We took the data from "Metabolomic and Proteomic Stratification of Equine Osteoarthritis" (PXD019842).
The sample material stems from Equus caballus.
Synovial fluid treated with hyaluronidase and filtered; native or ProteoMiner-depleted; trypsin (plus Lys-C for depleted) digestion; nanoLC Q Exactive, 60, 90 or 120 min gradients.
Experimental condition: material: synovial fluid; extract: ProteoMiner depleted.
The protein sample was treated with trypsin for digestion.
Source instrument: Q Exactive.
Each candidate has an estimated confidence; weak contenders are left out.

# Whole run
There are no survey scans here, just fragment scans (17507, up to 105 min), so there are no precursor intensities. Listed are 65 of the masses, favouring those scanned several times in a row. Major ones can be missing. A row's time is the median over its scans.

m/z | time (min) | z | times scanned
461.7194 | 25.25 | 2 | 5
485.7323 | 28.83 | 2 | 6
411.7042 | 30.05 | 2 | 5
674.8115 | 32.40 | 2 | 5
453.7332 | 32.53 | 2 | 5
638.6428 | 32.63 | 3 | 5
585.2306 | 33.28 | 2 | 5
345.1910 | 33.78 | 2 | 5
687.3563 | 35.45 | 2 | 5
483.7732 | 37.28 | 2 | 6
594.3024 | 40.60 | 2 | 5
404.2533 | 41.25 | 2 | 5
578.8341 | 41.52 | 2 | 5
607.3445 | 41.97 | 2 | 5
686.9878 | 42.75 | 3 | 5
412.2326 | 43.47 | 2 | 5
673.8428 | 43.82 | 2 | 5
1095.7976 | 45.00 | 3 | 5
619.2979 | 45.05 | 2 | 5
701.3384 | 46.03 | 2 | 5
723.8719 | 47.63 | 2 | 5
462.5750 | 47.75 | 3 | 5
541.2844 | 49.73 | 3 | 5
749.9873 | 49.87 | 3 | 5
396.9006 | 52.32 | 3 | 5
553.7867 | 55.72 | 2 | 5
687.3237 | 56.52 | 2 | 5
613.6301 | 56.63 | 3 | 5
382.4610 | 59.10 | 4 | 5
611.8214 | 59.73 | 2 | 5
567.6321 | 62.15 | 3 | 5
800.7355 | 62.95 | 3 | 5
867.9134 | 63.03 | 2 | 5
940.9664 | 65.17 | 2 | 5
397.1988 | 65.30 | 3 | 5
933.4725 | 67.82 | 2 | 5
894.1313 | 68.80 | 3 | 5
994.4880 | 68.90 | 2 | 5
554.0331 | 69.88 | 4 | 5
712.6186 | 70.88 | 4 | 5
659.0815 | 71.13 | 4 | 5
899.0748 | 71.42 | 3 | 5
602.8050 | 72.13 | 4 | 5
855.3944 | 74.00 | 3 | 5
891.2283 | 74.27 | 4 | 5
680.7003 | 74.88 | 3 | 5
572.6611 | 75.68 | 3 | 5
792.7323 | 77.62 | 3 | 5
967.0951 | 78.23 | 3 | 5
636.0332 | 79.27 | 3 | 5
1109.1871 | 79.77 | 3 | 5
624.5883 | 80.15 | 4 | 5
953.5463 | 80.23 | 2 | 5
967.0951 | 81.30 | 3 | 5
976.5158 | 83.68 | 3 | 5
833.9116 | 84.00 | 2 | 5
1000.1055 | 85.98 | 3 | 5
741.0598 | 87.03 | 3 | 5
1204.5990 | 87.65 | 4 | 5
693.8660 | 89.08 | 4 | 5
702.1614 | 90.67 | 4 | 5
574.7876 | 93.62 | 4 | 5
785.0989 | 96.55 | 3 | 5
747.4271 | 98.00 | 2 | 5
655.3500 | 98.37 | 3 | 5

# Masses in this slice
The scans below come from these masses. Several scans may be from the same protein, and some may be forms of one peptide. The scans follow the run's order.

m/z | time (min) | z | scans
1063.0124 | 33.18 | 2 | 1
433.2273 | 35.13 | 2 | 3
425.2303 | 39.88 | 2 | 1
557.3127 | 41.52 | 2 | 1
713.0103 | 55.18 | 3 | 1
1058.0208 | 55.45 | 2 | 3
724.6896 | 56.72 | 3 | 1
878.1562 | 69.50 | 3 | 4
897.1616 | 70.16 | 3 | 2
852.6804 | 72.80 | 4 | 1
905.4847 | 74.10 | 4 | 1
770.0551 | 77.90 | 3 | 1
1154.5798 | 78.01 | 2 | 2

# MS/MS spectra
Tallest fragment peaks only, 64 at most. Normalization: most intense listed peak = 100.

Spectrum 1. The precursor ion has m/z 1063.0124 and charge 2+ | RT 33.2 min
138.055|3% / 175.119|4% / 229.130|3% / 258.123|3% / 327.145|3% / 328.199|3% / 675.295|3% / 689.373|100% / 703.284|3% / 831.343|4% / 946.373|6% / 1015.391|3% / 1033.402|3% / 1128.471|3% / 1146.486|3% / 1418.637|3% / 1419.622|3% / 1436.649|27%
Potential peptides:
1. NYTGESQTERAAAGAAFPQR (toss-up)
From: Coiled-coil domain containing 117 (CCDC117, F7BXK0), if the peptide is right
Ion assignments: 689.37 = y6, 1436.65 = b14, 175.12 = y1, 1419.62 = b14-NH3, 1418.64 = b14-H2O

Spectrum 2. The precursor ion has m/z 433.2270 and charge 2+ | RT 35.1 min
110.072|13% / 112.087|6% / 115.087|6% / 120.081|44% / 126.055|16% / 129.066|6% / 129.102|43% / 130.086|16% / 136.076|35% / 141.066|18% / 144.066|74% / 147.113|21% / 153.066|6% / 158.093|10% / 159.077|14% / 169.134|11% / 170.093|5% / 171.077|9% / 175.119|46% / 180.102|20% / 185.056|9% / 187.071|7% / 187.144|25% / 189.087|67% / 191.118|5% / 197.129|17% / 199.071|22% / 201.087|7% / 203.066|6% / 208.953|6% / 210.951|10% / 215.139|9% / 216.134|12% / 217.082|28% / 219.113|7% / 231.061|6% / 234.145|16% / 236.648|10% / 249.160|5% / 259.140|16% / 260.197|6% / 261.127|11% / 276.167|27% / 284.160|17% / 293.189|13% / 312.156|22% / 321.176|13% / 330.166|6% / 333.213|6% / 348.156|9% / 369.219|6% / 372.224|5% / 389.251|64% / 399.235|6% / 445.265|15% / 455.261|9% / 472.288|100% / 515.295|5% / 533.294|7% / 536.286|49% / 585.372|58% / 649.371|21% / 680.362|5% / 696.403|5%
Potential peptides:
1. DTLM(ox)ITR (near certain)
From: Immunoglobulin heavy constant mu (IGHM, A0A3Q2I9S7)
Ion assignments: 472.29 = y4-CH4SO, 189.09 = a2, 389.25 = y3, 585.37 = y5-CH4SO, 536.29 = y4, 175.12 = y1, 217.08 = b2, 276.17 = y2, 199.07 = b2-H2O, 312.16 = b3-H2O, 649.37 = y5, 259.14 = y2-NH3, 158.09 = y1-NH3, 112.09 = immonium R-NH3, 330.17 = b3, 372.22 = y3-NH3

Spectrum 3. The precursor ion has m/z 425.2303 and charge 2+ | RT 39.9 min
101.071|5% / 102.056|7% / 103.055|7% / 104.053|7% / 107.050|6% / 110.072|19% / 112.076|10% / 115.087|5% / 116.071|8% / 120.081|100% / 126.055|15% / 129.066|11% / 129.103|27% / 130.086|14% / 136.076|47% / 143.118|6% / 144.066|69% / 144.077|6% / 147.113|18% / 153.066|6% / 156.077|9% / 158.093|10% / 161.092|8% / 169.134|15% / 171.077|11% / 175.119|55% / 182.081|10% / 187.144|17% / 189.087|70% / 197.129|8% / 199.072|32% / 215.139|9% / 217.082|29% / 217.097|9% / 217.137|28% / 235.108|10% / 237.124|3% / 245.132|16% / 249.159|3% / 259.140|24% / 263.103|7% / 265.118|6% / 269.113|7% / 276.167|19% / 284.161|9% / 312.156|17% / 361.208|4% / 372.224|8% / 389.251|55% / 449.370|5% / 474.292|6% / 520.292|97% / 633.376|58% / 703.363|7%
Relative to scan 2, this peptide measures about 15.99 Da lighter. Recurring here: that scan's b2, y1, y2 and y3. Shifted by that mass: that scan's y4 to 520.29, y5 to 633.38.
Potential peptides:
1. DTLMITR (near certain)
From: Immunoglobulin heavy constant mu (IGHM, A0A3Q2I9S7)
Ion assignments: 520.29 = y4, 189.09 = a2, 633.38 = y5, 175.12 = y1, 389.25 = y3, 199.07 = b2-H2O, 217.08 = b2, 217.14 = int. LM-CO, 259.14 = y2-NH3, 276.17 = y2, 312.16 = b3-H2O, 187.14 = int. TL-CO, 245.13 = int. LM, 158.09 = y1-NH3, 215.14 = int. TL, 372.22 = y3-NH3, 197.13 = int. TL-H2O, 104.05 = immonium M

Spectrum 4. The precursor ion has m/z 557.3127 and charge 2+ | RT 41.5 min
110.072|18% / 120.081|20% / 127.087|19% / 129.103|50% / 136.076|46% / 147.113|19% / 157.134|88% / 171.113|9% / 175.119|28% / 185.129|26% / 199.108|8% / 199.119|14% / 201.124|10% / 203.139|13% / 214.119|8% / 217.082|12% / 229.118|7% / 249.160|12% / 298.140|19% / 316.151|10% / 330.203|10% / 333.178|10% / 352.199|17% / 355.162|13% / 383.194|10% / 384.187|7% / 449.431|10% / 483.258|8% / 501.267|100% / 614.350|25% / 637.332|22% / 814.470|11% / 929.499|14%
Potential peptides:
1. ALDTVIPAGEK (near certain)
From: Precursor peptide (Q28390)
Ion assignments: 501.27 = y5, 157.13 = a2, 129.10 = y1-H2O, 185.13 = b2, 614.35 = y6, 147.11 = y1, 929.50 = y9, 355.16 = int. PAGE, 217.08 = int. DT, 814.47 = y8, 333.18 = y3, 201.12 = int. TV, 316.15 = y3-NH3, 383.19 = b4-H2O, 483.26 = y5-H2O, 229.12 = int. LD

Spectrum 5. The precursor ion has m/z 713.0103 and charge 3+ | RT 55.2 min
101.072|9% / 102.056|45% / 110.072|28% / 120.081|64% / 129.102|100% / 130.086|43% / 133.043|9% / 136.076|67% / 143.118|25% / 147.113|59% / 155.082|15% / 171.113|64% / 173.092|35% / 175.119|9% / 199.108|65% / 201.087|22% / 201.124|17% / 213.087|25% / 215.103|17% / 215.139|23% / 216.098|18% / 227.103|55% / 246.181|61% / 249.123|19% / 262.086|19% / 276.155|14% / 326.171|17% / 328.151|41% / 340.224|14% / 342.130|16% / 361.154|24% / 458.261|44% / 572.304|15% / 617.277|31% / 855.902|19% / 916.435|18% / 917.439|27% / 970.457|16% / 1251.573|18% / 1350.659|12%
Potential peptides:
1. TPEVTC(cam)VVVDVSQENPDVK with a sodium ion in place of a proton (+21.982 Da) (unlocalised) (very likely)
From: Immunoglobulin heavy constant mu (IGHM, A0A3Q2I9S7)
Ion assignments: 129.10 = y1-H2O, 199.11 = b2, 171.11 = a2, 246.18 = y2, 147.11 = y1, 102.06 = immonium E, 458.26 = y4, 130.09 = y1-NH3, 328.15 = b3, 361.15 = int. VTC(cam), 855.90 = y15++, 1251.57 = y11, 916.44 = y8, 326.17 = int. PEV, 572.30 = y5, 1350.66 = y12, 133.04 = immonium C(cam), 101.07 = immonium Q

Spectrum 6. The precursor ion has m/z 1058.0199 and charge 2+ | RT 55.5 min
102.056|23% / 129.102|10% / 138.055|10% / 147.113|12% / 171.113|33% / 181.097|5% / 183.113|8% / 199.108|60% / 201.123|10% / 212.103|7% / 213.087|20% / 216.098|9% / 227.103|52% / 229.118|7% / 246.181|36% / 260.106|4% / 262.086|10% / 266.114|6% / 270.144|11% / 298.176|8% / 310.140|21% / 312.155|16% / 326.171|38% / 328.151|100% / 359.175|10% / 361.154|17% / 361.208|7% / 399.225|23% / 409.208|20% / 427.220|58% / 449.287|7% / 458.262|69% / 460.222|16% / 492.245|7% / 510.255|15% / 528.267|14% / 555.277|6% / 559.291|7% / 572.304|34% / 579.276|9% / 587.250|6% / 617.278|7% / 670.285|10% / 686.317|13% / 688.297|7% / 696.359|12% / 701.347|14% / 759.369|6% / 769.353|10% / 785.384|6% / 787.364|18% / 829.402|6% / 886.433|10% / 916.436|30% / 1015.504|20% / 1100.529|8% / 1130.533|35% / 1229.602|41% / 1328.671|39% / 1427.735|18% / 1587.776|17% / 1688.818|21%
Relative to scan 5, this peptide measures about 21.98 Da lighter. The peaks in common include scan 5's b2, b3, y1, y2, y4, y5 and y8. Shifted by that mass: that scan's y11 to 1229.60, y12 to 1328.67.
Potential peptides:
1. TPEVTC(cam)VVVDVSQENPDVK (near certain)
From: Immunoglobulin heavy constant mu (IGHM, A0A3Q2I9S7)
Ion assignments: 328.15 = b3, 458.26 = y4, 199.11 = b2, 427.22 = b4, 227.10 = int. PE, 1229.60 = y11, 1328.67 = y12, 326.17 = int. PEV, 246.18 = y2, 1130.53 = y10, 572.30 = y5, 171.11 = a2, 916.44 = y8, 399.23 = a4, 102.06 = immonium E, 1688.82 = y15, 310.14 = b3-H2O, 213.09 = int. PD, 1015.50 = y9, 409.21 = b4-H2O, 787.36 = b7, 1427.74 = y13, 1587.78 = y14, 361.15 = int. VTC(cam), 460.22 = int. VTC(cam)V, 312.16 = int. PDV, 510.26 = b5-H2O, 701.35 = y6, 528.27 = b5, 686.32 = int. PEVTC(cam)V, 147.11 = y1, 359.18 = int. C(cam)VV, 769.35 = b7-H2O, 201.12 = int. VT, 129.10 = y1-H2O, 670.29 = b6-H2O, 262.09 = int. TC(cam), 886.43 = b8, 216.10 = int. SQ, 1100.53 = b10, 183.11 = int. VT-H2O, 212.10 = int. NP, 361.21 = y3, 229.12 = int. EV, 688.30 = b6, 555.28 = y5-NH3, 785.38 = y14-H2O++, 759.37 = a7, 829.40 = y7, 587.25 = int. PEVTC(cam), 181.10 = b2-H2O, 260.11 = int. C(cam)V

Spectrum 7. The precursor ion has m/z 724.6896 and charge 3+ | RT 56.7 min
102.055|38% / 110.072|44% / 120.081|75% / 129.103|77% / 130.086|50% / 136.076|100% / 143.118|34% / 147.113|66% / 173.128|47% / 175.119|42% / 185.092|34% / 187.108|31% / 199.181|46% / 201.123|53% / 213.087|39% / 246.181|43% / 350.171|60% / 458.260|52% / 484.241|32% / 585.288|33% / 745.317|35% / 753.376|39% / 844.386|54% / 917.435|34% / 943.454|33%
Potential peptides:
1. (cam)-TPEVTC(cam)VVVDVSQENPDVK (long shot)
From: Immunoglobulin heavy constant mu (IGHM, A0A3Q2I9S7), if the peptide is right
Ion assignments: 129.10 = y1-H2O, 147.11 = y1, 844.39 = b7, 458.26 = y4, 130.09 = y1-NH3, 246.18 = y2, 102.06 = immonium E, 745.32 = b6, 943.45 = b8, 585.29 = b5, 484.24 = b4

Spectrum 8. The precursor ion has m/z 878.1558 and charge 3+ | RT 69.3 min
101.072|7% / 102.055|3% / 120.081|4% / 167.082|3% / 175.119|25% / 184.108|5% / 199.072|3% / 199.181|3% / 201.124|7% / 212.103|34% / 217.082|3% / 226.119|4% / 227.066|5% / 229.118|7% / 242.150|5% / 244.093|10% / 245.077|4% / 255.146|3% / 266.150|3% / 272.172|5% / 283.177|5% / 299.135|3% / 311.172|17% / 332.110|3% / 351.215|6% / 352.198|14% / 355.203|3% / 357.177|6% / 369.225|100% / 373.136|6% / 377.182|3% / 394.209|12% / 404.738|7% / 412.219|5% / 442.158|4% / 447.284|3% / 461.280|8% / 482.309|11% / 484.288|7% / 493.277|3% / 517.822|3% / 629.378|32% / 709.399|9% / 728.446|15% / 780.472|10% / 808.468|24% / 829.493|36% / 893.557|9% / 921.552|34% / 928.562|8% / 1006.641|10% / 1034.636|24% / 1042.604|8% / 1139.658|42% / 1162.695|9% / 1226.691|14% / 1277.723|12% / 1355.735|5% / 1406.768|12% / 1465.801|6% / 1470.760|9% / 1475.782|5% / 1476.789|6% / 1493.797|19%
Potential peptides:
1. VEVRPQVLIQDESPNVTVFIPPR (near certain)
From: Ig mu chain C region (IGHM, A0A3Q2H908)
Ion assignments: 369.23 = y3, 1139.66 = y10, 829.49 = y7, 921.55 = b8, 212.10 = int. PN, 629.38 = y5, 175.12 = y1, 1034.64 = b9, 808.47 = b7, 1493.80 = b13, 311.17 = int. PNV, 728.45 = y6, 1226.69 = y11, 352.20 = y3-NH3, 1277.72 = b11, 1406.77 = b12, 482.31 = y4, 1006.64 = a9, 780.47 = a7, 244.09 = int. QD, 893.56 = a8, 1162.70 = b10, 709.40 = b6, 1470.76 = y13, 1042.60 = y9, 928.56 = y8, 461.28 = b8++, 229.12 = b2, 484.29 = b4, 201.12 = a2, 404.74 = b7++, 101.07 = immonium Q, 351.22 = y3-H2O, 1465.80 = a13, 357.18 = int. IQD, 373.14 = int. QDE, 1476.79 = b13-H2O 13C, 242.15 = int. IQ, 1475.78 = b13-H2O, 1355.74 = y12, 184.11 = int. PN-CO, 272.17 = y2, 227.07 = int. DE-H2O, 412.22 = int. PNVT, 245.08 = int. DE, 226.12 = int. PQ, 120.08 = immonium F, 255.15 = y2-NH3, 217.08 = int. ES, 517.82 = b9++, 199.07 = int. ES-H2O, 102.06 = immonium E, 299.14 = int. SPN, 332.11 = int. DES, 355.20 = b6++

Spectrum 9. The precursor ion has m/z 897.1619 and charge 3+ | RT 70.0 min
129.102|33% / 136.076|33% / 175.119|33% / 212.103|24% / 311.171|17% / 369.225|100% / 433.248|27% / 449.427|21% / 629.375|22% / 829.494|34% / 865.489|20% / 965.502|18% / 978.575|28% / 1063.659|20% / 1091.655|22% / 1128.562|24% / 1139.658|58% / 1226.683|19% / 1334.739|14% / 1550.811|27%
Potential peptides:
1. (cam)-VEVRPQVLIQDESPNVTVFIPPR (long shot)
From: Ig mu chain C region (IGHM, A0A3Q2H908), if the peptide is right
Ion assignments: 369.23 = y3, 1139.66 = y10, 829.49 = y7, 129.10 = a1, 175.12 = y1, 978.58 = b8, 433.25 = b7++, 1550.81 = b13, 212.10 = int. PN, 1091.66 = b9, 629.38 = y5, 865.49 = b7, 1063.66 = a9, 1226.68 = y11, 311.17 = b5-NH3++, 1334.74 = b11

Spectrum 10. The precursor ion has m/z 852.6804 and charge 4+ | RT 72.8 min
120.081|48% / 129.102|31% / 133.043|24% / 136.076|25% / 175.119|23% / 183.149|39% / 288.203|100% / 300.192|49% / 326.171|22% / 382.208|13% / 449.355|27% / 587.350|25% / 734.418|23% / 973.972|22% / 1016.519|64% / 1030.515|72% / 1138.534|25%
Potential peptides:
1. ETTRPFSNEC(cam)LGTTRPVIPIDSSDFALDIR (toss-up)
From: Precursor peptide (Q28390), if the peptide is right
Ion assignments: 288.20 = y2, 1030.52 = b18++, 120.08 = immonium F, 587.35 = y5, 1138.53 = y10, 133.04 = immonium C(cam), 734.42 = y6, 175.12 = y1, 326.17 = int. PID, 973.97 = b17++

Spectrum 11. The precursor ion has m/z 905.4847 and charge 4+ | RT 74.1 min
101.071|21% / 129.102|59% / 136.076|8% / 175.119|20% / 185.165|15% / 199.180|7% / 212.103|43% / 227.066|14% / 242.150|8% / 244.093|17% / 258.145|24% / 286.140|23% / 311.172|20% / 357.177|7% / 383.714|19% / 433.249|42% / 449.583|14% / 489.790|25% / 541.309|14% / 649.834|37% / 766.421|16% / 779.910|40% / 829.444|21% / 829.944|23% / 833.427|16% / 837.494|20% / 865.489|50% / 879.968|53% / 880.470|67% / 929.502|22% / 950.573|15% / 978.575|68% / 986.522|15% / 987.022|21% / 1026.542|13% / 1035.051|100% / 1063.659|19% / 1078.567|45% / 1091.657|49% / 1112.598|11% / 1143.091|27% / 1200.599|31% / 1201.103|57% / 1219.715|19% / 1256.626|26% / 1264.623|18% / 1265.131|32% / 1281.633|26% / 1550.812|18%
Potential peptides:
1. (cam)-VEVRPQVLIQDESPNVTVFIPPRDAFTGPGQR (toss-up)
2. VE(cam)VRPQVLIQDESPNVTVFIPPRDAFTGPGQR (long shot)
From: Ig mu chain C region (IGHM, A0A3Q2H908), if the peptide is right
Ion assignments (top candidate): 1035.05 = y19++, 978.58 = b8, 880.47 = y16++ 13C, 129.10 = a1, 1201.10 = y22++ 13C, 879.97 = y16++, 865.49 = b7, 1091.66 = b9, 1078.57 = y20++, 212.10 = int. PN, 433.25 = b7++, 779.91 = y14++, 649.83 = y12++, 1265.13 = y23++ 13C, 1200.60 = y22++, 1143.09 = y21++, 1281.63 = y12-NH3, 489.79 = b8++, 258.15 = a2, 829.94 = y15++ 13C, 286.14 = b2, 929.50 = y17++, 101.07 = immonium Q, 829.44 = y15++, 987.02 = y18++ 13C, 175.12 = y1, 837.49 = a7, 311.17 = b5-NH3++, 1063.66 = a9, 383.71 = b6++, 1219.72 = b10, 1550.81 = b13, 1264.62 = y23++, 244.09 = int. QD, 833.43 = y8, 766.42 = b6, 950.57 = a8, 986.52 = y18++, 541.31 = b4, 1026.54 = y19-NH3++, 242.15 = int. IQ, 357.18 = int. IQD

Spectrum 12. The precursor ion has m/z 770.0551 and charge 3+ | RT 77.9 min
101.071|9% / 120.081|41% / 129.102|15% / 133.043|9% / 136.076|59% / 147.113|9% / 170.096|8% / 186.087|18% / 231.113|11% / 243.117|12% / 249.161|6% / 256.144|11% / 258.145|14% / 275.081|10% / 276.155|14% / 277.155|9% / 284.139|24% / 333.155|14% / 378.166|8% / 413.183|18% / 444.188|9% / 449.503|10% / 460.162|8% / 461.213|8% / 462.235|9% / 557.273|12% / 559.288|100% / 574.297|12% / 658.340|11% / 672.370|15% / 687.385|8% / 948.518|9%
Potential peptides:
1. QFGQILNC(cam)NADVYLIPWEK (near certain)
From: Thiol proteinase inhibitor (KNG1, A0A5F5PUE2)
Ion assignments: 559.29 = y4, 136.08 = immonium Y, 120.08 = immonium F, 284.14 = int. PW, 413.18 = int. PWE, 186.09 = int. GQ, 129.10 = y1-H2O, 672.37 = y5, 258.15 = y2-H2O, 333.16 = b3, 276.16 = y2, 557.27 = b5-NH3, 574.30 = b5, 256.14 = int. PW-CO, 275.08 = int. NC(cam), 948.52 = y7, 133.04 = immonium C(cam), 101.07 = a1, 277.16 = int. YL, 444.19 = b4-NH3, 462.24 = y3, 147.11 = y1, 461.21 = b4, 687.39 = b6, 378.17 = int. DVY, 460.16 = int. NC(cam)NA, 249.16 = int. YL-CO

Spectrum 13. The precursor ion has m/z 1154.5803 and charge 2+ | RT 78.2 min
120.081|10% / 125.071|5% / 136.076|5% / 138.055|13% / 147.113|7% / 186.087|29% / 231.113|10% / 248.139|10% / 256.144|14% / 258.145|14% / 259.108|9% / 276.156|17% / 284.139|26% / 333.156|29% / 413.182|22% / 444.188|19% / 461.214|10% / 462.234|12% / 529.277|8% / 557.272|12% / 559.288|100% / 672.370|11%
Same neutral mass as scan 12, at another charge and at about the same time. Recurring here: scan 12's b3, b4, y1, y2, y3, y4 and y5.
Potential peptides:
1. QFGQILNC(cam)NADVYLIPWEK (very likely)
From: Thiol proteinase inhibitor (KNG1, A0A5F5PUE2)
Ion assignments: 559.29 = y4, 186.09 = int. GQ, 333.16 = b3, 284.14 = int. PW, 413.18 = int. PWE, 444.19 = b4-NH3, 276.16 = y2, 256.14 = int. PW-CO, 258.15 = y2-H2O, 557.27 = b5-NH3, 462.23 = y3, 672.37 = y5, 461.21 = b4, 120.08 = immonium F, 248.14 = a2, 259.11 = b2-NH3, 147.11 = y1, 136.08 = immonium Y

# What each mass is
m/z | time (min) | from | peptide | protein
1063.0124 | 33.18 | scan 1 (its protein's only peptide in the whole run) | NYTGESQTERAAAGAAFPQR (uncertain) | CCDC117, if the peptide is right (rests on one peptide)
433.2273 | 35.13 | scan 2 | DTLM(ox)ITR | IGHM
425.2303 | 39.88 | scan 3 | DTLMITR | IGHM
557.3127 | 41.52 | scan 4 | ALDTVIPAGEK | Precursor peptide (Q28390)
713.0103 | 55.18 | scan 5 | TPEVTC(cam)VVVDVSQENPDVK plus a sodium ion in place of a proton (+21.982 Da), site not determined | IGHM
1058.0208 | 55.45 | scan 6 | TPEVTC(cam)VVVDVSQENPDVK | IGHM
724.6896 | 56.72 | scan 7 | (cam)-TPEVTC(cam)VVVDVSQENPDVK (only a guess) | IGHM, if the peptide is right
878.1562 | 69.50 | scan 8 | VEVRPQVLIQDESPNVTVFIPPR | IGHM
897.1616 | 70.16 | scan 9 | (cam)-VEVRPQVLIQDESPNVTVFIPPR (only a guess) | IGHM, if the peptide is right
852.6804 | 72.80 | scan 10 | ETTRPFSNEC(cam)LGTTRPVIPIDSSDFALDIR (uncertain) | Precursor peptide (Q28390), if the peptide is right
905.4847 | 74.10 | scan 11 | (cam)-VEVRPQVLIQDESPNVTVFIPPRDAFTGPGQR (uncertain) | IGHM, if the peptide is right
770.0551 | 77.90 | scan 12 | QFGQILNC(cam)NADVYLIPWEK | KNG1
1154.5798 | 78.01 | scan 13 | QFGQILNC(cam)NADVYLIPWEK | KNG1

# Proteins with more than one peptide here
- Scans 2, 3, 5 and 6: 2 peptides of Immunoglobulin heavy constant mu (IGHM, A0A3Q2I9S7). These scans cover residues 165-190 of its 453 residues. Scan 7 may belong here too.